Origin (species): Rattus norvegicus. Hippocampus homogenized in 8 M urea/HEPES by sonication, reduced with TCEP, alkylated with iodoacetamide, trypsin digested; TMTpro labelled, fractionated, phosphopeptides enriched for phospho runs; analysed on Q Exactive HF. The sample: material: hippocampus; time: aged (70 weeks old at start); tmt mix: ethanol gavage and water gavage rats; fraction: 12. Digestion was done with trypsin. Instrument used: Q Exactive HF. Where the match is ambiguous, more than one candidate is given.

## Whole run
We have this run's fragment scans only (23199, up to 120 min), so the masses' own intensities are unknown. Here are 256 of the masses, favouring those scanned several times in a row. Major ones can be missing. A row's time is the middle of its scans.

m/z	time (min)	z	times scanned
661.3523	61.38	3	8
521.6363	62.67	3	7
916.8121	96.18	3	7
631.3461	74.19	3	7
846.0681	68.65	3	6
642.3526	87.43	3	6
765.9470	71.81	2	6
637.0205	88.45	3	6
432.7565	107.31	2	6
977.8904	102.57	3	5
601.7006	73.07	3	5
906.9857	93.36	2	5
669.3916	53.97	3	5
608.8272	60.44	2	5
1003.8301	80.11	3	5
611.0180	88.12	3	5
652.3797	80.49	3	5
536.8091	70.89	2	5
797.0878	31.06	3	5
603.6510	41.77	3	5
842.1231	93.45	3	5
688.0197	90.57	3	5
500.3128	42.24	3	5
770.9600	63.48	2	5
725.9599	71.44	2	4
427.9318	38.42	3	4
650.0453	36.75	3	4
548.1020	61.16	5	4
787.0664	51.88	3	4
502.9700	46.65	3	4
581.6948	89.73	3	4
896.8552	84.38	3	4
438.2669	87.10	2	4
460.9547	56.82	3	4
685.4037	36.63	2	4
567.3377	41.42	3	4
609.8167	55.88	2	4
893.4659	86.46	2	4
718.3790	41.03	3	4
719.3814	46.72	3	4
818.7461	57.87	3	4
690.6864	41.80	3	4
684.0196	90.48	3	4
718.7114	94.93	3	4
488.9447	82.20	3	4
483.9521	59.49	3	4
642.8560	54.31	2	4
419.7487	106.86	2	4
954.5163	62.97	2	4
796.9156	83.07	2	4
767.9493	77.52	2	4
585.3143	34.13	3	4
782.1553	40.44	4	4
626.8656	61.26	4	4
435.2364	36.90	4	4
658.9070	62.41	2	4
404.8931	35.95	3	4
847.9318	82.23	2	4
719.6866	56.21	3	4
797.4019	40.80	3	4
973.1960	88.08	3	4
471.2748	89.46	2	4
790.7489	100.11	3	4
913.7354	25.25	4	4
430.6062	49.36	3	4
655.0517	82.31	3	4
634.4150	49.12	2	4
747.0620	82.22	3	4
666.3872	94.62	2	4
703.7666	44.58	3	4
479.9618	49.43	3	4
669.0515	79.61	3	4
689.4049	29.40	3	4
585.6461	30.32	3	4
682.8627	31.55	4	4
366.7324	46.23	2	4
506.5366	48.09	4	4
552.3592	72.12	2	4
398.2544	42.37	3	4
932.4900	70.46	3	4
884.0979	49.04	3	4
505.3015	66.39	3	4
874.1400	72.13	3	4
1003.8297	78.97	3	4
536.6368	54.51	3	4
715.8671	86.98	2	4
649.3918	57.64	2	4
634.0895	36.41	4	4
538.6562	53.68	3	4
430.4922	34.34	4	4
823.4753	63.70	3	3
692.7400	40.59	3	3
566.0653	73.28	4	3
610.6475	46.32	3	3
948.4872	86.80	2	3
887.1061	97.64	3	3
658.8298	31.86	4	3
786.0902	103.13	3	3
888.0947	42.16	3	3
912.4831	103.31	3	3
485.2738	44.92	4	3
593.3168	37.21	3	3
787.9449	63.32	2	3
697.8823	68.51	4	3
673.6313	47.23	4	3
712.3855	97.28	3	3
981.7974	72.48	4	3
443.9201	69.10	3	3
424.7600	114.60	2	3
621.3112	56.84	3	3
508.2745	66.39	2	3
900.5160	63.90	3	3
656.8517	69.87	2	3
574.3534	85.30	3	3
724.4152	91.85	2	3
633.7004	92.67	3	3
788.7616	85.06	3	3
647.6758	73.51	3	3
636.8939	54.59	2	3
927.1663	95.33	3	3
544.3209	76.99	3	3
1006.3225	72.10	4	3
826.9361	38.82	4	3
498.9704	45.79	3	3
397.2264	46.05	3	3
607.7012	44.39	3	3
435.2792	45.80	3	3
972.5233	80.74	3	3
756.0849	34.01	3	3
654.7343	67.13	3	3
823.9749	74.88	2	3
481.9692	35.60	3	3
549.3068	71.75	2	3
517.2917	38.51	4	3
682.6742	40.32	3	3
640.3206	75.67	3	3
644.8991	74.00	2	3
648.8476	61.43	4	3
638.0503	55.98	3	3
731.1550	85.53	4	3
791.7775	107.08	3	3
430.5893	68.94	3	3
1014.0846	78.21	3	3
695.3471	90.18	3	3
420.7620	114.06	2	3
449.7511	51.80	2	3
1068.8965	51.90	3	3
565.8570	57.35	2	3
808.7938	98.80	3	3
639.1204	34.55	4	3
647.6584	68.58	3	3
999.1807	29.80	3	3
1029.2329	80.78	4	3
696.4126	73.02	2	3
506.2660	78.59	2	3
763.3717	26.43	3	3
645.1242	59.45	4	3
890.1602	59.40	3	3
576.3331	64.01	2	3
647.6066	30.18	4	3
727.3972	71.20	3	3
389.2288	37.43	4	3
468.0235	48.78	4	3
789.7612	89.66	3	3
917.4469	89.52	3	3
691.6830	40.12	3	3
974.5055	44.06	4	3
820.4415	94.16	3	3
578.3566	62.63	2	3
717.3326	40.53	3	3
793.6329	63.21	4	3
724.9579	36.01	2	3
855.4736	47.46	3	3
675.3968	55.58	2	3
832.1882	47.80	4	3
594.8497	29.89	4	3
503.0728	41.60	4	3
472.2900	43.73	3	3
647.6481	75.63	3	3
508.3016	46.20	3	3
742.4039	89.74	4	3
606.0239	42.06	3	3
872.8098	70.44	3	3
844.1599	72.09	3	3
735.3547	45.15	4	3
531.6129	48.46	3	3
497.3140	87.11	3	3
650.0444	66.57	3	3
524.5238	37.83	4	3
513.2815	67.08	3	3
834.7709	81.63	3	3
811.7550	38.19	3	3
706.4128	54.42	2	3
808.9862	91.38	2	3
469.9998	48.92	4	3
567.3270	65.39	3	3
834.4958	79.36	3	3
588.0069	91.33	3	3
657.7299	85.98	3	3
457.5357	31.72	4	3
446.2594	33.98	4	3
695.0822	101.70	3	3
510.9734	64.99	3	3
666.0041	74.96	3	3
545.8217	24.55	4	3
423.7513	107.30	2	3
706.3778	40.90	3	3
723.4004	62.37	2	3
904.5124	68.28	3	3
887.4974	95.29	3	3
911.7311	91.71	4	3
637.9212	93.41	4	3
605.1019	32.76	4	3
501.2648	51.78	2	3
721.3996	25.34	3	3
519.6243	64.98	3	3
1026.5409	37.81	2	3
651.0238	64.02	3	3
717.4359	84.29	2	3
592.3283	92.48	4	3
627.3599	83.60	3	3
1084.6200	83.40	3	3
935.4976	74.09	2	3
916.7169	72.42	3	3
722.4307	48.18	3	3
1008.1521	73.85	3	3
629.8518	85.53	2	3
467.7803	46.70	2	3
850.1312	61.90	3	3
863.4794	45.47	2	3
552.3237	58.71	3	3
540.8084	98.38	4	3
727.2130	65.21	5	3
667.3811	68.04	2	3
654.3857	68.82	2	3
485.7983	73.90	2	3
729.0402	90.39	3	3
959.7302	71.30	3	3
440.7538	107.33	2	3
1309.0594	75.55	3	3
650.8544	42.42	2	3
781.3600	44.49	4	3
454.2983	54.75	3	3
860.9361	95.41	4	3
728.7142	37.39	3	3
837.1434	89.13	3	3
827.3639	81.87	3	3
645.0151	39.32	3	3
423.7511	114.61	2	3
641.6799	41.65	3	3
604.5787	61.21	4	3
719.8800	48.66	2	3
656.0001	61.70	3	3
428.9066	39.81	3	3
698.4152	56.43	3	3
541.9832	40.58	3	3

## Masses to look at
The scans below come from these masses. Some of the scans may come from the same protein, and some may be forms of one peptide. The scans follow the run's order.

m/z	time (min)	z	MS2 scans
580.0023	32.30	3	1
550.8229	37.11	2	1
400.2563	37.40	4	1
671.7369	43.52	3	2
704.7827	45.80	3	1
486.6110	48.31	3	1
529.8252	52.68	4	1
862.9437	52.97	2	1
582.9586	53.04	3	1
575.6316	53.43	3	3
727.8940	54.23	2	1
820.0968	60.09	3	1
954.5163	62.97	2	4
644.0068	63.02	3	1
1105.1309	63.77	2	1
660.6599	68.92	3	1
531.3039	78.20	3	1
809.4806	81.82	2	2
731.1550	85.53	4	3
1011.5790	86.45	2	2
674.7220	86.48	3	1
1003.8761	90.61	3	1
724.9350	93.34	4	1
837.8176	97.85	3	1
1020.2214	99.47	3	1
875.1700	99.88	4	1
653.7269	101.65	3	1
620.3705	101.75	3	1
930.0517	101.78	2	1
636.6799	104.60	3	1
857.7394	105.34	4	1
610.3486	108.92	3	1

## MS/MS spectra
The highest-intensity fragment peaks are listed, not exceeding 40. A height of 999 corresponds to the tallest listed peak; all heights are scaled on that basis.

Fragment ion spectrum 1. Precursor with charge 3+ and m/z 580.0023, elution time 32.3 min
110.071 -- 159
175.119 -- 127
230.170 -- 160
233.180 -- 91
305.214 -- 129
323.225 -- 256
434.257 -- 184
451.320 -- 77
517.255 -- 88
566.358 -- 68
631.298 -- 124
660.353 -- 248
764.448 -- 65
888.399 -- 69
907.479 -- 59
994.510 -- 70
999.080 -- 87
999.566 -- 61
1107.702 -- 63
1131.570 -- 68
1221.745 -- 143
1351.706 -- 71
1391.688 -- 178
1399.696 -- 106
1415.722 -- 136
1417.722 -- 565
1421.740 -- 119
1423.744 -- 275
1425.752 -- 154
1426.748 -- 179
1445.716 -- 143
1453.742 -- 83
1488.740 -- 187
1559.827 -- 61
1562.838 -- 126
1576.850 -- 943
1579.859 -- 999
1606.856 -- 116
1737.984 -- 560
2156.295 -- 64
Peak assignments: 1737.984 = precursor, 1221.745 = b5, 305.214 = cleaved tag, 175.119 = y1, 631.298 = y5, 517.255 = y4, 888.399 = y7, 1107.702 = b4
ID: (tmtpro)-LK(tmtpro)QENPNMR [strong]
Source protein: Uncharacterized protein RGD1310931_predicted (Ccdc124, A6K9Y9)

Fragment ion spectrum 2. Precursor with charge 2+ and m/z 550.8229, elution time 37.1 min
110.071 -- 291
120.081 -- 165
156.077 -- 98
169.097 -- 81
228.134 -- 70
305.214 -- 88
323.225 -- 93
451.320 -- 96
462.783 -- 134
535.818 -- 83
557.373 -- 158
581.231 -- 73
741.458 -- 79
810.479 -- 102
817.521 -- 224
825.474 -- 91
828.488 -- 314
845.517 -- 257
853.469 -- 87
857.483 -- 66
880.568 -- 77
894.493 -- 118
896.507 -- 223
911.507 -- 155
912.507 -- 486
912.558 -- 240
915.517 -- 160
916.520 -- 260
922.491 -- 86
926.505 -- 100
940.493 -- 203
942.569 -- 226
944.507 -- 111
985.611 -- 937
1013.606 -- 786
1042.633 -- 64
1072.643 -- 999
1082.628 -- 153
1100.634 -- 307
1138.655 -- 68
Peak assignments: no assignments
ID: unidentified

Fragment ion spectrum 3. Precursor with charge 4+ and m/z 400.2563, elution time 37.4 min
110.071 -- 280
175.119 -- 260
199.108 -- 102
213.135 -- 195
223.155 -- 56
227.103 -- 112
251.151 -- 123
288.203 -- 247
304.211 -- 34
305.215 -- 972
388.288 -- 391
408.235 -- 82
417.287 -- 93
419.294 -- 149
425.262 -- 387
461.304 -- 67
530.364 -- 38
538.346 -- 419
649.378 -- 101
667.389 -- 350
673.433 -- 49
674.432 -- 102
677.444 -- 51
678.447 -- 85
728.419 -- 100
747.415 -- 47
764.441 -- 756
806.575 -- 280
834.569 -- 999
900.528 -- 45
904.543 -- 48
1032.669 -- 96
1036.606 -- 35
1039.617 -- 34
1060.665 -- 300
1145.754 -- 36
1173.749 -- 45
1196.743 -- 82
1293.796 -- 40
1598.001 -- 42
Peak assignments: 834.569 = b2, 305.215 = cleaved tag, 764.441 = y6, 538.346 = y4, 425.262 = y3, 667.389 = y5, 1060.665 = b4, 806.575 = a2, 110.071 = immonium H, 175.119 = y1, 288.203 = y2, 213.135 = y3^2+, 251.151 = internal LH, 227.103 = internal PE, 199.108 = internal PE-28, 649.378 = y5-18, 1032.669 = a4, 408.235 = y3-17, 1196.743 = y7, 223.155 = internal LH-28, 747.415 = y6-17, 1173.749 = b5, 1598.001 = precursor, 530.364 = internal K(tmtpro)P, 1145.754 = a5
ID: (tmtpro)-PK(tmtpro)PELHLR [very strong]
Source protein: RAS guanyl-releasing protein 1 (Rasgrp1, Q9R1K8)

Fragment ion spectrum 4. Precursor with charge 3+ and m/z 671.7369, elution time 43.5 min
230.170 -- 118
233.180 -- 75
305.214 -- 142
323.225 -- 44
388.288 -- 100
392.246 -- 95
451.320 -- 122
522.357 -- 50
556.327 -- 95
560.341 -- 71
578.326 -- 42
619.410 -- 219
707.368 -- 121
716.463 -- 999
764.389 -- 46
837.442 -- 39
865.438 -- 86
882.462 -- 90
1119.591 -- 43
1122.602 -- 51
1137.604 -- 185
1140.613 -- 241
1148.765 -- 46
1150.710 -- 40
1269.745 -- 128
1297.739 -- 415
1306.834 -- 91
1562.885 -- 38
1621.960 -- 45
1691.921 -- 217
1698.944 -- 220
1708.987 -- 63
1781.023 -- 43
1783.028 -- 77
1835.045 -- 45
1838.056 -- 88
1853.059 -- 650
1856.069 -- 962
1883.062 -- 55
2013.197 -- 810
Peak assignments: 716.463 = y4, 2013.197 = precursor, 1297.739 = b6, 619.410 = y3, 305.214 = cleaved tag, 1269.745 = a6, 451.320 = y1, 707.368 = b3, 392.246 = b1, 1306.834 = y7, 865.438 = b5, 522.357 = y2, 1148.765 = y5, 764.389 = b4, 1621.960 = y9, 578.326 = b2, 837.442 = a5, 1562.885 = b9
ID: (tmtpro)-SWEGTK(tmtpro)PPAK(tmtpro) [very strong]
Source protein: Breast cancer anti-estrogen resistance protein 1 (Bcar1, Q63767)

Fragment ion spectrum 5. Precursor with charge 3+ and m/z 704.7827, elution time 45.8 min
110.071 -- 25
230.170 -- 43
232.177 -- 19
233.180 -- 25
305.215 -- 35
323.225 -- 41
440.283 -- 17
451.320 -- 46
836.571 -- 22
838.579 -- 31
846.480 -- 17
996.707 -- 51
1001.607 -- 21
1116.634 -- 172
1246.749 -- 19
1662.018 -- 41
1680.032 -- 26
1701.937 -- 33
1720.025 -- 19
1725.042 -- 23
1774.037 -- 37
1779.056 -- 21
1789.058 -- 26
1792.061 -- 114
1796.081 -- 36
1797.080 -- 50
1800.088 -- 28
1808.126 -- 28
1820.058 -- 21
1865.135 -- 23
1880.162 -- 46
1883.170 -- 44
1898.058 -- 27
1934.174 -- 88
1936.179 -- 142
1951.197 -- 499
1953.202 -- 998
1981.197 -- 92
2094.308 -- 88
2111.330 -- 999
Peak assignments: 1116.634 = b7, 996.707 = y3, 451.320 = y1, 1662.018 = b9, 305.215 = cleaved tag, 1001.607 = b6
ID: (tmtpro)-RVQLAEDLK(tmtpro)K(tmtpro) [strong]
Source protein: Dynamin-like GTPase OPA1, mitochondrial (Opa1, Q2TA68)

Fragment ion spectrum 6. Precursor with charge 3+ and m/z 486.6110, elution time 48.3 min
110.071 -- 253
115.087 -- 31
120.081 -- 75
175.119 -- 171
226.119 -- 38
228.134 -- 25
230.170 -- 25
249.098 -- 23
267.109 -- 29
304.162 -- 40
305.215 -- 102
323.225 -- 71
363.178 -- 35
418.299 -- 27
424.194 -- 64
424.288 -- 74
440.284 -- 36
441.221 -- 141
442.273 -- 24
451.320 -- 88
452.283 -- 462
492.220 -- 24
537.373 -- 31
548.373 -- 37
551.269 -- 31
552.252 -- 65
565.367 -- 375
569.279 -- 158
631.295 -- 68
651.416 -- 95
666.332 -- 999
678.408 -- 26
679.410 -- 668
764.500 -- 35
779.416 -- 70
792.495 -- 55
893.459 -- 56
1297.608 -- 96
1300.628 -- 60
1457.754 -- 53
Peak assignments: 666.332 = y5, 679.410 = b3, 452.283 = b1, 565.367 = b2, 110.071 = immonium H, 175.119 = y1, 569.279 = y4, 441.221 = y3, 305.215 = cleaved tag, 651.416 = a3, 120.081 = immonium F, 424.288 = a1, 779.416 = y6, 552.252 = y4-17, 424.194 = y3-17, 893.459 = y7, 792.495 = b4, 304.162 = y2, 226.119 = internal PQ, 363.178 = internal PQH, 764.500 = a4, 551.269 = y4-18, 537.373 = a2, 267.109 = internal HE, 228.134 = internal LN, 492.220 = internal PQHE, 249.098 = internal HE-18
ID: (tmtpro)-FLNLPQHER [very strong]
Source protein: DNA-binding protein SATB (Satb2, A6IP31)

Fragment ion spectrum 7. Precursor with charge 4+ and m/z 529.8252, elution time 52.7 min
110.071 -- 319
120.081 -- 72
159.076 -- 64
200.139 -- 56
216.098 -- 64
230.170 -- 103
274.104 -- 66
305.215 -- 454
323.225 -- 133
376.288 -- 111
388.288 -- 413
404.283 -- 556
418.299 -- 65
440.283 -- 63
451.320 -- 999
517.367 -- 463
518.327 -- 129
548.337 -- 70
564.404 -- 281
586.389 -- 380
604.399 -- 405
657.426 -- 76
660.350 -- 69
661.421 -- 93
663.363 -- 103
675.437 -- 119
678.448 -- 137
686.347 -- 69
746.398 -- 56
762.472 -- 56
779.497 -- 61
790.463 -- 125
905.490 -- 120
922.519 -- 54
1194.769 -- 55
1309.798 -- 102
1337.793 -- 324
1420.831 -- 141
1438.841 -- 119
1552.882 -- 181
Peak assignments: 451.320 = y1, 404.283 = b1, 517.367 = b2, 305.215 = cleaved tag, 604.399 = b3, 586.389 = b3-18, 1337.793 = b7, 564.404 = y2, 1552.882 = b9, 1420.831 = b8-18, 678.448 = y3, 790.463 = b5, 905.490 = b6, 1438.841 = b8, 675.437 = b4, 376.288 = a1, 663.363 = internal DDK(tmtpro), 1309.798 = y6-17, 661.421 = y3-17, 657.426 = b4-18, 548.337 = internal DK(tmtpro), 274.104 = internal SAD, 216.098 = internal TN, 159.076 = internal SA, 779.497 = y4, 762.472 = y4-17, 1194.769 = y5-17
ID: (tmtpro)-VLSADDK(tmtpro)TNIK(tmtpro) [very strong]
Source protein: Hemoglobin subunit alpha-1/2 (Hba1, P01946) (or a close relative)

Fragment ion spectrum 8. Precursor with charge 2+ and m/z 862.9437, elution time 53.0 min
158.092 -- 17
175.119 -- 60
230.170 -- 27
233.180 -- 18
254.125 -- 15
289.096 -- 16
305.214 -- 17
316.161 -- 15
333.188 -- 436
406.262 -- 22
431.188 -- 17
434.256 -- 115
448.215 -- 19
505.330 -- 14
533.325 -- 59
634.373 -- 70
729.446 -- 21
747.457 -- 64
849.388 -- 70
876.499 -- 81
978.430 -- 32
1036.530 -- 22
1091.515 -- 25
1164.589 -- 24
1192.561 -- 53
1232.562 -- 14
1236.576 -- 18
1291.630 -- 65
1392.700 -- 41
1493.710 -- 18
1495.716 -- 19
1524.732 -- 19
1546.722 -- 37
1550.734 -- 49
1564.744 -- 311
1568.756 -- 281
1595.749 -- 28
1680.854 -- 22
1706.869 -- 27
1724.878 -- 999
Peak assignments: 1724.878 = precursor, 333.188 = y3, 434.256 = b1, 876.499 = b5, 634.373 = b3, 849.388 = y7, 1291.630 = y11, 747.457 = b4, 175.119 = y1, 533.325 = b2, 1192.561 = y10, 1392.700 = b9, 978.430 = y8, 1091.515 = y9, 1164.589 = b7, 406.262 = a1, 1036.530 = b6, 729.446 = b4-18, 448.215 = y4, 431.188 = y4-17, 305.214 = cleaved tag, 158.092 = y1-17, 289.096 = internal C(cam)Q, 316.161 = y3-17, 505.330 = a2
ID: (tmtpro)-EVTIEC(cam)QIDGTR [very strong]
Source protein: Sodium/potassium-transporting ATPase subunit beta-3 (Atp1b3, Q63377)

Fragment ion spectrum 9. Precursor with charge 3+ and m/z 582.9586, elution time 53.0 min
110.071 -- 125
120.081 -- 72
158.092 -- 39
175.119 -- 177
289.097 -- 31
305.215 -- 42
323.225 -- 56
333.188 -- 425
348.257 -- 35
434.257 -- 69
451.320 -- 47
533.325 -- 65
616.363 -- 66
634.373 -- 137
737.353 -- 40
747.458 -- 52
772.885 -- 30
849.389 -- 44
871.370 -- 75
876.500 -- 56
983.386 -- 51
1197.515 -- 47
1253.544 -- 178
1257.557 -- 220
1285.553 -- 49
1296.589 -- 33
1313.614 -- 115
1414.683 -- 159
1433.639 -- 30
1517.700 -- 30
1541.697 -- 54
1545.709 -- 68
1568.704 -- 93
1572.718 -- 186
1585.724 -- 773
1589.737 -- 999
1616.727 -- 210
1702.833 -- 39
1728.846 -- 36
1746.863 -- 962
Against scan 8, this peptide measures about 21.98 Da heavier. Recurring here: scan 8's b1, b2, b3, b4, y1, y3 and y7. Moved by the same mass: that scan's b9 to 1414.683, y11 to 1313.614.
Peak assignments: 1746.863 = precursor, 333.188 = y3, 175.119 = y1, 1414.683 = b9, 634.373 = b3, 1313.614 = y11, 434.257 = b1, 616.363 = b3-18, 533.325 = b2, 747.458 = b4, 983.386 = y8-17, 1197.515 = y10-17, 849.389 = y7, 305.215 = cleaved tag, 158.092 = y1-17, 1296.589 = y11-17
ID: (tmtpro)-EVTIEC(cam)QIDGTR plus a sodium ion in place of a proton (+21.982 Da), site not determined [strong]
Source protein: Sodium/potassium-transporting ATPase subunit beta-3 (Atp1b3, Q63377)

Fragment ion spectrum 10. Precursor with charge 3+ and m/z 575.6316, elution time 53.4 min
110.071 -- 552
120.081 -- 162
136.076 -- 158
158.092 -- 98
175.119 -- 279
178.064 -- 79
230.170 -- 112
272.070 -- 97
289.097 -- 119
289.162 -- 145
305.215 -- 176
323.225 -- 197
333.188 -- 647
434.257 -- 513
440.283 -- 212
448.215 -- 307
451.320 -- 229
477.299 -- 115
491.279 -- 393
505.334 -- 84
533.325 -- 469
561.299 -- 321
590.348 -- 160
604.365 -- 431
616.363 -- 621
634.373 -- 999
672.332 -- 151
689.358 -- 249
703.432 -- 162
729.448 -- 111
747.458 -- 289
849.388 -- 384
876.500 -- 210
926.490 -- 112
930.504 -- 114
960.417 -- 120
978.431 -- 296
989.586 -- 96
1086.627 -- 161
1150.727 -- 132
The same neutral mass as scan 8, at another charge and at about the same time. Shared peaks include scan 8's b3, b4, b5, y1, y3, y4, y7 and y8.
Peak assignments: 634.373 = b3, 333.188 = y3, 616.363 = b3-18, 434.257 = b1, 533.325 = b2, 849.388 = y7, 561.299 = y5, 448.215 = y4, 978.431 = y8, 747.458 = b4, 175.119 = y1, 689.358 = y6, 876.500 = b5, 305.215 = cleaved tag, 672.332 = y6-17, 960.417 = y8-18, 289.097 = internal C(cam)Q, 729.448 = b4-18, 158.092 = y1-17, 505.334 = a2
ID: (tmtpro)-EVTIEC(cam)QIDGTR [very strong]
Source protein: Sodium/potassium-transporting ATPase subunit beta-3 (Atp1b3, Q63377)

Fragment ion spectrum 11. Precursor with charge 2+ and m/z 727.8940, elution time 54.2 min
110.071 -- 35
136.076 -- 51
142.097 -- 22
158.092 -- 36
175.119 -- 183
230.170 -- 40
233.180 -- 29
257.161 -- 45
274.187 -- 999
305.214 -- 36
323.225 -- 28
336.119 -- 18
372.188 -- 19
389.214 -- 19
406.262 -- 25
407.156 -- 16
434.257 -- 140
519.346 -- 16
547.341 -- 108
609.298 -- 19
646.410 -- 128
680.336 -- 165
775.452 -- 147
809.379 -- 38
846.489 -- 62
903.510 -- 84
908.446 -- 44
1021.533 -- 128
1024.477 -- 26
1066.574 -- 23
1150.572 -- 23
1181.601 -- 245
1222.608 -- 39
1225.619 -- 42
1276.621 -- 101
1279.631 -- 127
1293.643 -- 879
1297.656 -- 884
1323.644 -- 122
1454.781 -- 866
Peak assignments: 274.187 = y2, 1454.781 = precursor, 1181.601 = b8, 175.119 = y1, 680.336 = y6, 775.452 = b4, 434.257 = b1, 646.410 = b3, 1021.533 = y9, 547.341 = b2, 903.510 = b6, 846.489 = b5, 136.076 = immonium Y, 257.161 = y2-17, 908.446 = y8, 809.379 = y7, 305.214 = cleaved tag, 158.092 = y1-17, 406.262 = a1, 1066.574 = b7, 372.188 = y3-17, 389.214 = y3, 609.298 = y5, 336.119 = internal GYD, 519.346 = a2, 407.156 = internal AGYD
ID: (tmtpro)-ELVEAGYDVR [very strong]
Source protein: Palmitoyltransferase ZDHHC17 (Zdhhc17, E9PTT0)

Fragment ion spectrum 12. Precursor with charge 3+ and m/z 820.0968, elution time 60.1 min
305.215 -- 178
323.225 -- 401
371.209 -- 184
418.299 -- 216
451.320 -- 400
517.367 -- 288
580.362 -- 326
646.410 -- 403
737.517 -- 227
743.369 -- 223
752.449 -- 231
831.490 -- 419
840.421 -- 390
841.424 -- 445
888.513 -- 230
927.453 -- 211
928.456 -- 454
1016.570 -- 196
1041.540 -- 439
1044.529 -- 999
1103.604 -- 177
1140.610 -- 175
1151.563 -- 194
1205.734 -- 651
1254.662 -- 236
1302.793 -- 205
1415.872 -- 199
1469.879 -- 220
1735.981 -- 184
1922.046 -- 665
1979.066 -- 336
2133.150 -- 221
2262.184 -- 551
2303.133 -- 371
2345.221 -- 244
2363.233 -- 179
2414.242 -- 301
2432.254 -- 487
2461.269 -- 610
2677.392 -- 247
Peak assignments: 831.490 = b5, 646.410 = b3, 840.421 = y7, 517.367 = b2, 888.513 = b6, 743.369 = y6, 418.299 = b1, 927.453 = y8, 1016.570 = b7, 305.215 = cleaved tag, 1103.604 = b8
ID: (tmtpro)-IVEGQGQSSEVISPPEEVNR [very strong]
Source protein: Kinesin-like protein KIF1B (Kif1b, O88658)

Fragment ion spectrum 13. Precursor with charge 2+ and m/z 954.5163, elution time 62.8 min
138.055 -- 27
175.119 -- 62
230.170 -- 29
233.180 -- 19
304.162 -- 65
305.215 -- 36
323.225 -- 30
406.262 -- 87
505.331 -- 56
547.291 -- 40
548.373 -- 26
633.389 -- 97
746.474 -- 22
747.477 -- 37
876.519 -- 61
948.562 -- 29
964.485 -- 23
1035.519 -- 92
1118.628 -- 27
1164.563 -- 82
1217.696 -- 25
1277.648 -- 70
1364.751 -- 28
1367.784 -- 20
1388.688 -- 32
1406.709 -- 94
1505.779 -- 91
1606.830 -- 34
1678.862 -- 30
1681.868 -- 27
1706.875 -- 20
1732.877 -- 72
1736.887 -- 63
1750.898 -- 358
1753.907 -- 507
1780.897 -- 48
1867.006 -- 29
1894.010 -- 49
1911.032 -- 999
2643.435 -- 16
Peak assignments: 633.389 = b3, 406.262 = b1, 304.162 = y2, 175.119 = y1, 505.331 = b2, 305.215 = cleaved tag, 746.474 = b4
ID: (tmtpro)-TVQIEASTVEIEER [strong]
Source protein: Septin-2 (Septin2, Q91Y81)

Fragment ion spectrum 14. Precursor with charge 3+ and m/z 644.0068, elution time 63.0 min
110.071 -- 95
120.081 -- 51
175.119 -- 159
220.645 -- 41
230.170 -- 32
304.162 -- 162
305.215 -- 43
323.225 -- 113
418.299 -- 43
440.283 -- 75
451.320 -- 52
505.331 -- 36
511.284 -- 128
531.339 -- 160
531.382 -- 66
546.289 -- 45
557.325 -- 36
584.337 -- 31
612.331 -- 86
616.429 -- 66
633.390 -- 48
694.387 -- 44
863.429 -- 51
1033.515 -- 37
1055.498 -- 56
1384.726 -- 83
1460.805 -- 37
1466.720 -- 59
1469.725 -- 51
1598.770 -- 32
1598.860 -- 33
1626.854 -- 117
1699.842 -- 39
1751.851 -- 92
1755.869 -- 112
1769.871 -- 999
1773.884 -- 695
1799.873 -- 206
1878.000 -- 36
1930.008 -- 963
Peak assignments: 1930.008 = precursor, 304.162 = y2, 175.119 = y1, 1626.854 = b12, 1384.726 = b10, 633.390 = b3, 546.289 = y4, 305.215 = cleaved tag, 1033.515 = y9, 505.331 = b2, 1598.860 = a12
ID: (tmtpro)-TVQIEASTVEIEER with a sodium ion in place of a proton (+21.982 Da); the site is not settled [weak]
Source protein: Septin-2 (Septin2, Q91Y81), if the peptide is right

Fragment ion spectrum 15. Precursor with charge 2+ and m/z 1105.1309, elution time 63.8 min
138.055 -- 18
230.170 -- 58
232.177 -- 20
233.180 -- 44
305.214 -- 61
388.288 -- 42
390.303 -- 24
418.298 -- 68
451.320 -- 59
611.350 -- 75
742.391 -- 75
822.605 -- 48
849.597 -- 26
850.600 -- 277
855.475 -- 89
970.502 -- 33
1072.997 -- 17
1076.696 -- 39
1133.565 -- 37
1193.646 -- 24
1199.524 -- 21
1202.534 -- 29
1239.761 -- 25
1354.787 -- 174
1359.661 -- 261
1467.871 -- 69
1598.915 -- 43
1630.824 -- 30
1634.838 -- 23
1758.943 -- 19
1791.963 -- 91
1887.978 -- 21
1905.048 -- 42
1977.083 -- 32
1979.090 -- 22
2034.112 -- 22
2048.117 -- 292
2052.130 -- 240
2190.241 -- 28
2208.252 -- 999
Peak assignments: 850.600 = b2, 1359.661 = y8, 1354.787 = b6, 1791.963 = y9, 855.475 = y4, 611.350 = y2, 742.391 = y3, 1467.871 = b7, 418.298 = b1, 305.214 = cleaved tag, 451.320 = y1, 822.605 = a2, 1598.915 = b8, 1076.696 = b4, 1133.565 = y6, 970.502 = y5, 1239.761 = b5, 390.303 = a1, 1758.943 = b9
ID: (tmtpro)-LK(tmtpro)PEYDIMC(cam)K(tmtpro) [very strong]
Source protein: Obg-like ATPase 1 (Ola1, A0JPJ7)

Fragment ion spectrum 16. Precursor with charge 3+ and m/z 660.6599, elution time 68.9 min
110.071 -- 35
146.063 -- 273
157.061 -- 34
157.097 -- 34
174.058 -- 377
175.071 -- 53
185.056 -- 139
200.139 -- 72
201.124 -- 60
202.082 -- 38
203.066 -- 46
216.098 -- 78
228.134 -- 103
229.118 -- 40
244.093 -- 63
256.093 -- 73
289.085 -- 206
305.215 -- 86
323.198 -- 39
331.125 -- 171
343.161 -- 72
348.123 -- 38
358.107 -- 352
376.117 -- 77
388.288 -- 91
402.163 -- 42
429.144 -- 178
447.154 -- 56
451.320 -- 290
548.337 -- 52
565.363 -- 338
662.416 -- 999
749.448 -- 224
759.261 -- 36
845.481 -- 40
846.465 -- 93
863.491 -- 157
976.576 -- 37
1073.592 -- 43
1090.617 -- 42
Peak assignments: 662.416 = y3, 174.058 = b1, 358.107 = b3-18, 565.363 = y2, 451.320 = y1, 146.063 = a1, 749.448 = y4, 289.085 = b2, 429.144 = b4-18, 331.125 = internal SQD, 863.491 = y5, 185.056 = internal DS-18, 228.134 = internal IN, 846.465 = y5-17, 305.215 = cleaved tag, 216.098 = internal SQ, 376.117 = b3, 200.139 = internal IN-28, 343.161 = internal DIN, 244.093 = internal QD, 201.124 = internal DI-28, 447.154 = b4, 175.071 = internal DS-28, 548.337 = y2-17, 203.066 = internal DS, 1073.592 = y7-17, 402.163 = internal ASQD, 1090.617 = y7, 229.118 = internal DI, 845.481 = y5-18, 323.198 = y3-17^2+, 202.082 = internal NS, 348.123 = a3, 976.576 = y6, 759.261 = b7-18
ID: (ac)-MDSASQDINLNSPNK(tmtpro) [very strong]
Source protein: Tumor protein D54 (Tpd52l2, Q6PCT3)

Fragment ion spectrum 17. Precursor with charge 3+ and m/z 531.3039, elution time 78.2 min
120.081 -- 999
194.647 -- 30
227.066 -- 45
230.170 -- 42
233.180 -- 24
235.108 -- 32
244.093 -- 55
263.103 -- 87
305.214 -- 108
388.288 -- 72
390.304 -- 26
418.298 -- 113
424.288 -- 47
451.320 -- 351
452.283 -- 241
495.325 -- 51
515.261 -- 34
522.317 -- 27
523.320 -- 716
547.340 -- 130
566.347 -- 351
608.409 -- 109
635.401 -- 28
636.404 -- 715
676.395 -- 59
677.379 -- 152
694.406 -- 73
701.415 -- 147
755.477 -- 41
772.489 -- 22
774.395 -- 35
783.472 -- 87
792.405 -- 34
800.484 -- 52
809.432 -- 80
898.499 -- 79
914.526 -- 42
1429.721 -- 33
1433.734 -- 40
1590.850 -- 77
Peak assignments: 120.081 = immonium F, 523.320 = b2, 636.404 = b3, 566.347 = y2, 451.320 = y1, 452.283 = b1, 677.379 = y3-17, 608.409 = a3, 305.214 = cleaved tag, 783.472 = b4, 263.103 = internal FD, 809.432 = y4, 898.499 = b5, 694.406 = y3, 676.395 = y3-18, 244.093 = internal DQ, 495.325 = a2, 424.288 = a1, 755.477 = a4, 792.405 = y4-17, 235.108 = internal FD-28
ID: (tmtpro)-FALFDQDK(tmtpro) [very strong]
Source protein: Copine-2 (Cpne2, F1M1L9)

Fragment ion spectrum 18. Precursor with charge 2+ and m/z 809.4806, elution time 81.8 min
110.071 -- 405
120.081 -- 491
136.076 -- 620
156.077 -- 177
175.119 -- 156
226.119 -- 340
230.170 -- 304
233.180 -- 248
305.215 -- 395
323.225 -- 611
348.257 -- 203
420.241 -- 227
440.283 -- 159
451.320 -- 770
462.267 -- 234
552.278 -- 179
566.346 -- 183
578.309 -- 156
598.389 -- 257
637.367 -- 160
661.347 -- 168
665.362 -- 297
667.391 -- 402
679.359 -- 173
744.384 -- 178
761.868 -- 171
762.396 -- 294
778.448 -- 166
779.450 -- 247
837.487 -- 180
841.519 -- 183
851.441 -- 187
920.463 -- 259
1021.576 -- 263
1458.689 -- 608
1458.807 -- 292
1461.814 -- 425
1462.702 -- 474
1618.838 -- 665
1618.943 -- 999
Peak assignments: 451.320 = y1, 120.081 = immonium F, 305.215 = cleaved tag, 665.362 = b3, 598.389 = y2, 552.278 = b2, 778.448 = b4, 637.367 = a3
ID: (tmtpro)-SC(cam)IILEFK(tmtpro) [very strong]
Source protein: Cleavage and polyadenylation specific factor 3 (Cpsf3, A0A8I5ZTR8)

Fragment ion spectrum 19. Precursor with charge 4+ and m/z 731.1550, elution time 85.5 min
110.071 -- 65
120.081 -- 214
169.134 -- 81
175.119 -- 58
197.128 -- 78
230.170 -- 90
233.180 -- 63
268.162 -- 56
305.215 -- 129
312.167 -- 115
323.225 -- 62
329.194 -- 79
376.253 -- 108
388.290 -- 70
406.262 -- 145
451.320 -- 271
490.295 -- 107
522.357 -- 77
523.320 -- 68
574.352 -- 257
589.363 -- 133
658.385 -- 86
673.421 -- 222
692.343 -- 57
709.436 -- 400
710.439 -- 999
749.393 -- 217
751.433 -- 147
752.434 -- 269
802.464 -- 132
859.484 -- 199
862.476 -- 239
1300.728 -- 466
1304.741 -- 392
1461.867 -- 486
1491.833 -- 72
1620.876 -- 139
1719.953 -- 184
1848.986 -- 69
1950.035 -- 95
Peak assignments: 451.320 = y1, 574.352 = b3, 673.421 = b4, 859.484 = b6, 1719.953 = y12, 406.262 = b1, 1620.876 = y11, 802.464 = b5, 305.215 = cleaved tag, 1950.035 = y14, 522.357 = y2, 1491.833 = y10, 1848.986 = y13
ID: (tmtpro)-TPAVEGLTEVEEEELRAELAK(tmtpro) [very strong]
Source protein: Tumor protein D54 (Tpd52l2, Q6PCT3)

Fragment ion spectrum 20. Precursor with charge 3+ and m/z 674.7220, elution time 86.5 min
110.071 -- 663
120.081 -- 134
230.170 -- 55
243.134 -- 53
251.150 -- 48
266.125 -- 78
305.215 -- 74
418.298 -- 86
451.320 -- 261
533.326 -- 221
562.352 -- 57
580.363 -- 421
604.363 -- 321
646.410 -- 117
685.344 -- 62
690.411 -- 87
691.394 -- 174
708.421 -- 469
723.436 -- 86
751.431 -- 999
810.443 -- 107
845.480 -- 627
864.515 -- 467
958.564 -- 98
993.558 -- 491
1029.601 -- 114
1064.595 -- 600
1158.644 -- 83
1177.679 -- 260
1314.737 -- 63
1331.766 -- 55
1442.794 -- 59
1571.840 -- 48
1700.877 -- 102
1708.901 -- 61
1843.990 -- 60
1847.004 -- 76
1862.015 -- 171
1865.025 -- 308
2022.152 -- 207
Peak assignments: 751.431 = b4, 110.071 = immonium H, 845.480 = y4, 1064.595 = b7, 993.558 = b6, 708.421 = y3, 864.515 = b5, 580.363 = y2, 604.363 = b3, 451.320 = y1, 1177.679 = b8, 533.326 = b2, 2022.152 = precursor, 691.394 = y3-17, 120.081 = immonium F, 1029.601 = y6, 958.564 = y5, 690.411 = y3-18, 418.298 = b1, 723.436 = a4, 1158.644 = y7, 266.125 = internal HQ, 305.215 = cleaved tag, 1314.737 = b9, 1442.794 = b10, 562.352 = y2-18, 243.134 = internal IE, 1571.840 = b11, 251.150 = internal LH
ID: (tmtpro)-LDAFIEALHQEK(tmtpro) [very strong]
Source protein: Dynamin-like GTPase OPA1, mitochondrial (Opa1, Q2TA68)

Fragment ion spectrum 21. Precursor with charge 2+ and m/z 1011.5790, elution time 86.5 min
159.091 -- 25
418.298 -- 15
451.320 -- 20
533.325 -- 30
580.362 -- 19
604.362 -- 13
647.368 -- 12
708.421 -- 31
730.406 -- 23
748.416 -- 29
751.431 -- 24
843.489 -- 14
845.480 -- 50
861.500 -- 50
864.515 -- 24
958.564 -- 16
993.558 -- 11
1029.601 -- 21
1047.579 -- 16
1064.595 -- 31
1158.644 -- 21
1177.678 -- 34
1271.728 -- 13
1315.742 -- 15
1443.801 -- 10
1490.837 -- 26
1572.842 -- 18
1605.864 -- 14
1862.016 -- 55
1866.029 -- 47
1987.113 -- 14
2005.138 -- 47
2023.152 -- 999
Same neutral mass as scan 20, in a different charge state and at about the same time. The peaks in common include that scan's b8, y1, y2, y3, y4, y5, y6 and y7.
Peak assignments: 845.480 = y4, 1177.678 = b8, 1064.595 = b7, 708.421 = y3, 533.325 = b2, 864.515 = b5, 751.431 = b4, 1029.601 = y6, 1158.644 = y7, 451.320 = y1, 580.362 = y2, 958.564 = y5, 418.298 = b1, 1271.728 = y8, 604.362 = b3, 993.558 = b6
ID: (tmtpro)-LDAFIEALHQEK(tmtpro) [very strong]
Source protein: Dynamin-like GTPase OPA1, mitochondrial (Opa1, Q2TA68)

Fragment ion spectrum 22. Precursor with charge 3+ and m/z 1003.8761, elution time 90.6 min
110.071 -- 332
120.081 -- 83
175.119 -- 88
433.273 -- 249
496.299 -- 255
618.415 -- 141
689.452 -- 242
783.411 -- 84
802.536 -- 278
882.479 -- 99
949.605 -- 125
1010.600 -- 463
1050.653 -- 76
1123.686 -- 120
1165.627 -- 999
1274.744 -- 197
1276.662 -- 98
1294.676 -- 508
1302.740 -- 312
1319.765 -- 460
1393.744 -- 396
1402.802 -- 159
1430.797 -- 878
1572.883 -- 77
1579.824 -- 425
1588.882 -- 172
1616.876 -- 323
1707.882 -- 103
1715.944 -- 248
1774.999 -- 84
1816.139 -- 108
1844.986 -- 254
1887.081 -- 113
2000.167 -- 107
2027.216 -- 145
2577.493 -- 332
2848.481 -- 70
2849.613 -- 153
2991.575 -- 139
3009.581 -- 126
Peak assignments: 1165.627 = y11, 1430.797 = b10, 1294.676 = y12, 1579.824 = y14, 1393.744 = y13, 110.071 = immonium H, 1616.876 = b11, 1302.740 = b9, 802.536 = b5, 496.299 = y4, 1844.986 = b13, 1715.944 = b12, 689.452 = b4, 1274.744 = a9, 1588.882 = a11, 1402.802 = a10, 618.415 = b3, 949.605 = b6, 1707.882 = y15, 882.479 = y8, 1276.662 = y12-18, 175.119 = y1, 783.411 = y7, 120.081 = immonium F, 1050.653 = b7
ID: (tmtpro)-TLVALFTDHQWVEPSVVTADLHAR [very strong]
Source protein: Neuroligin-3 (Nlgn3, Q62889)

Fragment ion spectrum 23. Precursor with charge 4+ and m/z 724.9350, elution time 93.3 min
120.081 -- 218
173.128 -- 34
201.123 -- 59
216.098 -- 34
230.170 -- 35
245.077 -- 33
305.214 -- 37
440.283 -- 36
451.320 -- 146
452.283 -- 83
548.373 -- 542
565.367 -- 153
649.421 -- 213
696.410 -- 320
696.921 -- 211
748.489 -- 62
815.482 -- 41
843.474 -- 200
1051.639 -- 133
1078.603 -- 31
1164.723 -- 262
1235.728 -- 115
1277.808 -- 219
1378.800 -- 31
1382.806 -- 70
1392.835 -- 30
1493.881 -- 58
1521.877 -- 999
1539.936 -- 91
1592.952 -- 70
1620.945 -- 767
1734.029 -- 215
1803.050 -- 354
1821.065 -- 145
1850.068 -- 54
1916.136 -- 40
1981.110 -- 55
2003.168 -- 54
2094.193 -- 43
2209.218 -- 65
Peak assignments: 1521.877 = b8, 1620.945 = b9, 548.373 = y2, 1803.050 = b11-18, 1164.723 = b5, 1277.808 = b6, 1734.029 = b10, 649.421 = y3, 696.921 = b7^2+, 451.320 = y1, 1821.065 = b11, 1051.639 = b4, 1592.952 = a9, 748.489 = y4, 201.123 = internal IS, 1493.881 = a8, 2003.168 = b13-18, 1916.136 = b12-18, 305.214 = cleaved tag, 216.098 = internal SQ, 173.128 = internal IS-28, 245.077 = internal DE, 1392.835 = b7
ID: (tmtpro)-AK(tmtpro)NEILDEVISLSQVTPK(tmtpro) [very strong]
Source protein: Dynamin-like GTPase OPA1, mitochondrial (Opa1, Q2TA68)

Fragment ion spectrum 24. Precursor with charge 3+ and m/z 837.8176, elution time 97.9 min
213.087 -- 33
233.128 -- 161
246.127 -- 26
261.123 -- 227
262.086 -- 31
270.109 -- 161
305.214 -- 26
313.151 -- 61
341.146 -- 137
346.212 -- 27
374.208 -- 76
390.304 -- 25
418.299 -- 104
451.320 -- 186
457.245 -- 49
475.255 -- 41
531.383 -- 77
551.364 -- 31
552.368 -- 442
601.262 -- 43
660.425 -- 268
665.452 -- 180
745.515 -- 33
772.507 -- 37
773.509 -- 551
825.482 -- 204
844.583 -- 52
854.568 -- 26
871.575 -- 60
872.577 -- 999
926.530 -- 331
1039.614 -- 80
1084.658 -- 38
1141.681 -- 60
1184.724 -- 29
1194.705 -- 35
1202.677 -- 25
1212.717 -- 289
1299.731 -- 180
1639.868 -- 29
Peak assignments: 872.577 = b5, 773.509 = b4, 552.368 = y2, 926.530 = y5, 1212.717 = b9, 660.425 = b3, 261.123 = internal PY, 825.482 = y4, 451.320 = y1, 1299.731 = y8, 665.452 = y3, 233.128 = internal PY-28, 270.109 = internal PDG, 341.146 = internal PDGA, 418.299 = b1, 1039.614 = y6, 531.383 = b2, 374.208 = internal PYI, 1141.681 = b8, 844.583 = a5, 601.262 = internal PDGAPY, 475.255 = internal PYIT, 1084.658 = b7, 1194.705 = b9-18, 213.087 = internal PD, 745.515 = a4, 262.086 = internal TC(cam), 1639.868 = y12, 1184.724 = a9, 854.568 = b5-18, 305.214 = cleaved tag, 1202.677 = y7, 390.304 = a1
ID: (tmtpro)-IIELVPDGAPYITC(cam)ITK(tmtpro) [very strong]
Source protein: Sodium/potassium-transporting ATPase subunit beta-3 (Atp1b3, Q63377)

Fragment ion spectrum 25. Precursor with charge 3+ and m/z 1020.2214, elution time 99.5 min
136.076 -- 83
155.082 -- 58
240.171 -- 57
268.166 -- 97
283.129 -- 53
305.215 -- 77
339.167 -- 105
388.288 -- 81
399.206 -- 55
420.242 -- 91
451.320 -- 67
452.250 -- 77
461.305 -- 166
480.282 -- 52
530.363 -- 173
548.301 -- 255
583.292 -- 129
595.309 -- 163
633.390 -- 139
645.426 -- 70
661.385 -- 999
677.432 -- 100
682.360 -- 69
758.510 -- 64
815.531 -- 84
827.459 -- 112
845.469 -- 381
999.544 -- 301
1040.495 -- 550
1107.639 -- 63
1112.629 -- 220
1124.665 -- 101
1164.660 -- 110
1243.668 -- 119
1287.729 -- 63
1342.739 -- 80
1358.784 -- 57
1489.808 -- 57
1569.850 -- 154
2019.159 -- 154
Peak assignments: 661.385 = b3, 1040.495 = y9, 845.469 = b5, 999.544 = b7, 548.301 = b2, 1112.629 = b8, 530.363 = internal PK(tmtpro), 595.309 = internal PPTALD, 2019.159 = b13, 1569.850 = y11, 633.390 = a3, 583.292 = internal PSPGLM, 1243.668 = b9, 827.459 = b5-18, 339.167 = internal PSPG, 677.432 = internal FPK(tmtpro), 268.166 = internal PGL, 420.242 = b1, 136.076 = immonium Y, 1342.739 = b10, 452.250 = internal PSPGL, 305.215 = cleaved tag, 155.082 = internal PG, 1489.808 = b11, 399.206 = internal PGLM, 283.129 = y2, 480.282 = internal PPTAL
ID: (tmtpro)-DQIPSPGLMVFPK(tmtpro)PPTALDYTY [very strong]
Source protein: Sodium/potassium-transporting ATPase subunit beta-3 (Atp1b3, Q63377)

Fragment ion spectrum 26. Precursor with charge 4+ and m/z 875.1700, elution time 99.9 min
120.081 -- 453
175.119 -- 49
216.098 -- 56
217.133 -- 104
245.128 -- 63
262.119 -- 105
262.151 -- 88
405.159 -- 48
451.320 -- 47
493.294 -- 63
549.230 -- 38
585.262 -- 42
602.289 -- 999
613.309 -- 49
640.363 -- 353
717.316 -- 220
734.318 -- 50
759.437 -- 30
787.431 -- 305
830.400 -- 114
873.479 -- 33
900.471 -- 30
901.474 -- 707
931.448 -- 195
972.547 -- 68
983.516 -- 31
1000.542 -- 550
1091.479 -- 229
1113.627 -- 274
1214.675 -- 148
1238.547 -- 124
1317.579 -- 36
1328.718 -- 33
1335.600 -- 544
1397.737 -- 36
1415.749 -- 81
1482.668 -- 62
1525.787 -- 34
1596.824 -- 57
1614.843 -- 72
Peak assignments: 602.289 = y5, 901.474 = b5, 1000.542 = b6, 1335.600 = y11, 120.081 = immonium F, 640.363 = b3, 787.431 = b4, 1113.627 = b7, 1091.479 = y9, 717.316 = y6, 931.448 = y8, 1214.675 = b8, 1238.547 = y10, 830.400 = y7, 262.119 = internal FN, 217.133 = internal FP-28, 262.151 = y2, 1415.749 = b10, 1614.843 = b12, 972.547 = a6, 245.128 = internal FP, 493.294 = b2, 1482.668 = y12, 1596.824 = b12-18, 216.098 = internal TN, 734.318 = internal PFC(cam)TID, 175.119 = y1, 405.159 = internal PFC(cam), 585.262 = y5-17, 1317.579 = y11-18, 1397.737 = b10-18, 1525.787 = b11-18, 873.479 = a5, 1328.718 = b9, 983.516 = b6-17, 759.437 = a4
ID: (tmtpro)-STFFNVLTNSQASAENFPFC(cam)TIDPNESR [very strong]
Source protein: Obg-like ATPase 1 (Ola1, A0JPJ7)

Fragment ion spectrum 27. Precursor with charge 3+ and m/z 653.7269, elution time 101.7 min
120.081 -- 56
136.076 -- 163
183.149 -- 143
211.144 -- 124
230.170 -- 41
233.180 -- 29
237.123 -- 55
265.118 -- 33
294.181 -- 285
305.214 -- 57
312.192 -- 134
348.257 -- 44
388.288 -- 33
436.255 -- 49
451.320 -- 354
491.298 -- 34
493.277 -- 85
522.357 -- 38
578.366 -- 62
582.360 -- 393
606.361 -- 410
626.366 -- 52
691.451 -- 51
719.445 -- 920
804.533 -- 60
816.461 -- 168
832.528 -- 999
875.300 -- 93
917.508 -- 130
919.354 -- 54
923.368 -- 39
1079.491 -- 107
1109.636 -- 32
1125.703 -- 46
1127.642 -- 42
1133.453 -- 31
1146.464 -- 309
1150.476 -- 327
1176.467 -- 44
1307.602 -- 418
Peak assignments: 832.528 = b5, 719.445 = b4, 606.361 = b3, 582.360 = y2, 451.320 = y1, 294.181 = internal PLT-18, 816.461 = y4, 136.076 = immonium Y, 183.149 = internal LP-28, 312.192 = internal PLT, 917.508 = y5, 211.144 = internal LP, 493.277 = b2, 578.366 = a3, 804.533 = a5, 305.214 = cleaved tag, 237.123 = internal TY-28, 691.451 = a4, 436.255 = b1, 1125.703 = b8-18, 1127.642 = y7, 265.118 = internal TY, 1109.636 = y7-18
ID: (tmtpro)-MGLLLPLTYAMK(tmtpro) [very strong]
Source protein: Cytochrome c-1 (Cyc1, D3ZFQ8)

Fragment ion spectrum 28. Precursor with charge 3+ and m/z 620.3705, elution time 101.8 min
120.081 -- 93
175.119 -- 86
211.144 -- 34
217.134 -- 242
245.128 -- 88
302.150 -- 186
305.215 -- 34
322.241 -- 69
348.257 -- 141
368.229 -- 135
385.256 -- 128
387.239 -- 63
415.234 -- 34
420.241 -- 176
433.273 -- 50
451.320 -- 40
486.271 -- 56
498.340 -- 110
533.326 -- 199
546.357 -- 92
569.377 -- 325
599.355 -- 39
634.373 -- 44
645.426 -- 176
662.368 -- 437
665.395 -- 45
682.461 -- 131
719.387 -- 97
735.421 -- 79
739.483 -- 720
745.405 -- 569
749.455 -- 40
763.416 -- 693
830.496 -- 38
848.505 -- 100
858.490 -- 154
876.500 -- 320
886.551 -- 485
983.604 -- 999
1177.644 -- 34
Peak assignments: 983.604 = y9, 739.483 = y7, 763.416 = b4, 745.405 = b4-18, 886.551 = y8, 662.368 = b3, 569.377 = y5, 876.500 = b5, 217.134 = internal PF-28, 533.326 = b2, 302.150 = internal PFG, 420.241 = b1, 858.490 = b5-18, 368.229 = y3-17, 682.461 = y6, 385.256 = y3, 498.340 = y4, 848.505 = a5, 120.081 = immonium F, 245.128 = internal PF, 175.119 = y1, 735.421 = a4, 486.271 = internal PFGIA, 634.373 = a3, 599.355 = internal PFGIAL, 1177.644 = b8, 415.234 = internal LPFG, 305.215 = cleaved tag, 211.144 = internal LP
ID: (tmtpro)-DLETLPFGIALPIR [very strong]
Source protein: Anaphase-promoting complex subunit 1 (Anapc1, A6HQ36)

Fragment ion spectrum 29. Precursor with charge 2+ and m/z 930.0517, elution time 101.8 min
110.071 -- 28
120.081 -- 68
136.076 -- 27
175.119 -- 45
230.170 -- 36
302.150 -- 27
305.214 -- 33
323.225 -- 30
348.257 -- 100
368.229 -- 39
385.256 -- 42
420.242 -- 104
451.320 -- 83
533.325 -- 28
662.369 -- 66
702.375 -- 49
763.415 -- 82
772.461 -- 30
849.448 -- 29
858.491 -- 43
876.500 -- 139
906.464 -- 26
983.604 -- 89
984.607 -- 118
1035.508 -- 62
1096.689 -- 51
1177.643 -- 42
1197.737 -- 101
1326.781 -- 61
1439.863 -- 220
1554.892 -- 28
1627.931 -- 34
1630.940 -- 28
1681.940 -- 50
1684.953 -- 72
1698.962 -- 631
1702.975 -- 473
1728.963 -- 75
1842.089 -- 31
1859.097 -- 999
The same neutral mass as scan 28, at another charge and at about the same time. Recurring here: that scan's b2, b3, b4, b5, b8, y1, y3 and y9.
Peak assignments: 1859.097 = precursor, 1439.863 = y13, 876.500 = b5, 420.242 = b1, 1197.737 = y11, 983.604 = y9, 763.415 = b4, 120.081 = immonium F, 662.369 = b3, 1326.781 = y12, 1096.689 = y10, 175.119 = y1, 858.491 = b5-18, 1177.643 = b8, 385.256 = y3, 368.229 = y3-17, 305.214 = cleaved tag, 533.325 = b2, 302.150 = internal PFG
ID: (tmtpro)-DLETLPFGIALPIR [very strong]
Source protein: Anaphase-promoting complex subunit 1 (Anapc1, A6HQ36)

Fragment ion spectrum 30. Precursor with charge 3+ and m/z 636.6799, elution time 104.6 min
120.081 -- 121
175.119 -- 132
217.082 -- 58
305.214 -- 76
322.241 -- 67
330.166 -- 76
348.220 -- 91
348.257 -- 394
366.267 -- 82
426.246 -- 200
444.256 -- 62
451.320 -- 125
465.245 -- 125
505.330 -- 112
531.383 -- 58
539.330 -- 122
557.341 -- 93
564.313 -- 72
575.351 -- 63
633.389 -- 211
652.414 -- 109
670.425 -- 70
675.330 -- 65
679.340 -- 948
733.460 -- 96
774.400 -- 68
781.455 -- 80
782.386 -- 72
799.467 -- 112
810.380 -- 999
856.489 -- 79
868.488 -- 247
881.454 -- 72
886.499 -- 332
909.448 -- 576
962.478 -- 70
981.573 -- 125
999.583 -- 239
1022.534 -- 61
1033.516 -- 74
The same neutral mass as scan 13, at another charge, but 42 min later. The peaks in common include scan 13's b2, b3 and y1.
Peak assignments: 633.389 = b3, 175.119 = y1, 505.330 = b2, 305.214 = cleaved tag, 1033.516 = y9, 962.478 = y8, 774.400 = y6, 675.330 = y5
ID: (tmtpro)-TVQIEASTVEIEER [strong]
Source protein: Septin-2 (Septin2, Q91Y81)

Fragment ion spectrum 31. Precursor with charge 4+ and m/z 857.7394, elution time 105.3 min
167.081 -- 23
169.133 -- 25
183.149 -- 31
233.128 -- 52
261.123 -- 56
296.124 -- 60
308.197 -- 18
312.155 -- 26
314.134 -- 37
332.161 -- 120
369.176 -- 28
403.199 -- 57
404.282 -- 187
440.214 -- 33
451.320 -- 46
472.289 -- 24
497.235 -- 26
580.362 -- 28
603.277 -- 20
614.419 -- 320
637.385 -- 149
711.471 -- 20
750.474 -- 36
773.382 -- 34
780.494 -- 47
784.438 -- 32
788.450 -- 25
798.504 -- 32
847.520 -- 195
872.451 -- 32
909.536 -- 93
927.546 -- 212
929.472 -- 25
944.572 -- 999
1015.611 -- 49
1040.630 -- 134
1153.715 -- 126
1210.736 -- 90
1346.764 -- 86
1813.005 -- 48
Peak assignments: 944.572 = y6, 614.419 = b3, 927.546 = b6, 847.520 = y5, 404.282 = b1, 637.385 = y3, 1040.630 = b7, 1153.715 = b8, 332.161 = internal PYA, 909.536 = b6-18, 1210.736 = b9, 1346.764 = y10, 296.124 = internal PSE-18, 403.199 = internal PYAA, 261.123 = internal PY, 233.128 = internal PY-28, 1015.611 = y7, 1813.005 = b14, 780.494 = b5-18, 451.320 = y1, 314.134 = internal PSE, 750.474 = y4, 440.214 = internal PVDQ, 798.504 = b5, 369.176 = internal GPVD, 580.362 = y2, 312.155 = internal PVD, 603.277 = internal PVDQY, 711.471 = b4, 308.197 = internal PLP
ID: (tmtpro)-VPLPSEILGPVDQYLGVPYAAPPIGEK(tmtpro) [very strong]
Source protein: Neuroligin-3 (Nlgn3, Q62889)

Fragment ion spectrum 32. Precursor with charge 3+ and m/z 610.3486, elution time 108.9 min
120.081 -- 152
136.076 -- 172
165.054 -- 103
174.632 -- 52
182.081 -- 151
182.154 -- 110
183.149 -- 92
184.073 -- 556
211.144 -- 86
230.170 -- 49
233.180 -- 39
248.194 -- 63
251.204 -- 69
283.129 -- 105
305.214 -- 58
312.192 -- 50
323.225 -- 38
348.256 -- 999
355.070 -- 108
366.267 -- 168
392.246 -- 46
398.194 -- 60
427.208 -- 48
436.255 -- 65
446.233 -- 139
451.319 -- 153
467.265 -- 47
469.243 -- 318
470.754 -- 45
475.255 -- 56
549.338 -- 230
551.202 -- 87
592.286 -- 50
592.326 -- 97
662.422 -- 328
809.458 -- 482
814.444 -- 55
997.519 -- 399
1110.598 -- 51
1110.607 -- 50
Peak assignments: 809.458 = b4, 997.519 = b6, 662.422 = b3, 549.338 = b2, 136.076 = immonium Y, 182.081 = y1, 283.129 = y2, 436.255 = b1, 305.214 = cleaved tag, 475.255 = y4-18, 1110.607 = b7, 312.192 = internal PLT
ID: (tmtpro)-MLLM(ox)MGLLLPLTY [very strong]
Source protein: Cytochrome c-1 (Cyc1, D3ZFQ8)

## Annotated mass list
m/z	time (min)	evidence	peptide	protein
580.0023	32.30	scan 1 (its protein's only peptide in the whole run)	(tmtpro)-LK(tmtpro)QENPNMR	Ccdc124 (rests on one peptide)
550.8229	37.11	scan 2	unknown	-
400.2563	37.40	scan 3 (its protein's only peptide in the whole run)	(tmtpro)-PK(tmtpro)PELHLR	Rasgrp1 (rests on one peptide)
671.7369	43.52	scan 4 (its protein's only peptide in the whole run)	(tmtpro)-SWEGTK(tmtpro)PPAK(tmtpro)	Bcar1 (rests on one peptide)
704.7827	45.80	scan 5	(tmtpro)-RVQLAEDLK(tmtpro)K(tmtpro)	Opa1
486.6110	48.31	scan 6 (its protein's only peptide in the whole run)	(tmtpro)-FLNLPQHER	Satb2 (rests on one peptide)
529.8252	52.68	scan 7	(tmtpro)-VLSADDK(tmtpro)TNIK(tmtpro)	Hba1 (or a close relative)
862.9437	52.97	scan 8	(tmtpro)-EVTIEC(cam)QIDGTR	Atp1b3
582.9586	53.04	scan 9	(tmtpro)-EVTIEC(cam)QIDGTR plus a sodium ion in place of a proton (+21.982 Da), site not determined	Atp1b3
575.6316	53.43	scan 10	(tmtpro)-EVTIEC(cam)QIDGTR	Atp1b3
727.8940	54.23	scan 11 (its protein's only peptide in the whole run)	(tmtpro)-ELVEAGYDVR	Zdhhc17 (rests on one peptide)
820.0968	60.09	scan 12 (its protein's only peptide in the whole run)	(tmtpro)-IVEGQGQSSEVISPPEEVNR	Kif1b (rests on one peptide)
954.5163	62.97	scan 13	(tmtpro)-TVQIEASTVEIEER	Septin2
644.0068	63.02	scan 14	(tmtpro)-TVQIEASTVEIEER, carrying a sodium ion in place of a proton (+21.982 Da) at an undetermined site (only a guess)	Septin2, if the peptide is right
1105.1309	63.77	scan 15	(tmtpro)-LK(tmtpro)PEYDIMC(cam)K(tmtpro)	Ola1
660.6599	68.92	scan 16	(ac)-MDSASQDINLNSPNK(tmtpro)	Tpd52l2
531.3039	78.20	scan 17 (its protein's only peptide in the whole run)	(tmtpro)-FALFDQDK(tmtpro)	Cpne2 (rests on one peptide)
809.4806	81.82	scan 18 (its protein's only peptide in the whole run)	(tmtpro)-SC(cam)IILEFK(tmtpro)	Cpsf3 (rests on one peptide)
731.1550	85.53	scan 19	(tmtpro)-TPAVEGLTEVEEEELRAELAK(tmtpro)	Tpd52l2
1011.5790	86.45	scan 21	(tmtpro)-LDAFIEALHQEK(tmtpro)	Opa1
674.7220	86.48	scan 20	(tmtpro)-LDAFIEALHQEK(tmtpro)	Opa1
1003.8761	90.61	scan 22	(tmtpro)-TLVALFTDHQWVEPSVVTADLHAR	Nlgn3
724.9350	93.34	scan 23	(tmtpro)-AK(tmtpro)NEILDEVISLSQVTPK(tmtpro)	Opa1
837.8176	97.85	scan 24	(tmtpro)-IIELVPDGAPYITC(cam)ITK(tmtpro)	Atp1b3
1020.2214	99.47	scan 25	(tmtpro)-DQIPSPGLMVFPK(tmtpro)PPTALDYTY	Atp1b3
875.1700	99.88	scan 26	(tmtpro)-STFFNVLTNSQASAENFPFC(cam)TIDPNESR	Ola1
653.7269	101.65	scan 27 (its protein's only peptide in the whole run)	(tmtpro)-MGLLLPLTYAMK(tmtpro)	Cyc1 (rests on one peptide)
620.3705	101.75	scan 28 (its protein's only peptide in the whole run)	(tmtpro)-DLETLPFGIALPIR	Anapc1 (rests on one peptide)
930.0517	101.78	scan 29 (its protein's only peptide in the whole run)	(tmtpro)-DLETLPFGIALPIR	Anapc1 (rests on one peptide)
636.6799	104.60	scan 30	(tmtpro)-TVQIEASTVEIEER	Septin2
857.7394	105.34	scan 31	(tmtpro)-VPLPSEILGPVDQYLGVPYAAPPIGEK(tmtpro)	Nlgn3
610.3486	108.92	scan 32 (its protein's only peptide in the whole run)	(tmtpro)-MLLM(ox)MGLLLPLTY	Cyc1 (rests on one peptide)

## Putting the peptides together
- Scans 5, 20, 21 and 23: 3 peptides of Dynamin-like GTPase OPA1, mitochondrial (Opa1, Q2TA68). These scans cover residues 597-614, 932-941 and 949-960 of its 960 residues.
- Scans 8, 9, 10, 24 and 25: 3 peptides of Sodium/potassium-transporting ATPase subunit beta-3 (Atp1b3, Q63377). These scans cover residues 74-95, 178-194 and 245-256 of its 279 residues.
- Scans 15 and 26: 2 peptides of Obg-like ATPase 1 (Ola1, A0JPJ7). These scans cover residues 36-63 and 179-188 of its 396 residues.
- Scans 16 and 19: 2 peptides of Tumor protein D54 (Tpd52l2, Q6PCT3). These scans cover residues 1-15 and 35-55 of its 220 residues.
- Scans 22 and 31: 2 peptides of Neuroligin-3 (Nlgn3, Q62889). These scans cover residues 56-82 and 473-496 of its 848 residues.
- Scans 27 and 32: 2 peptides of Cytochrome c-1 (Cyc1, D3ZFQ8). These scans cover residues 293-308 of its 326 residues.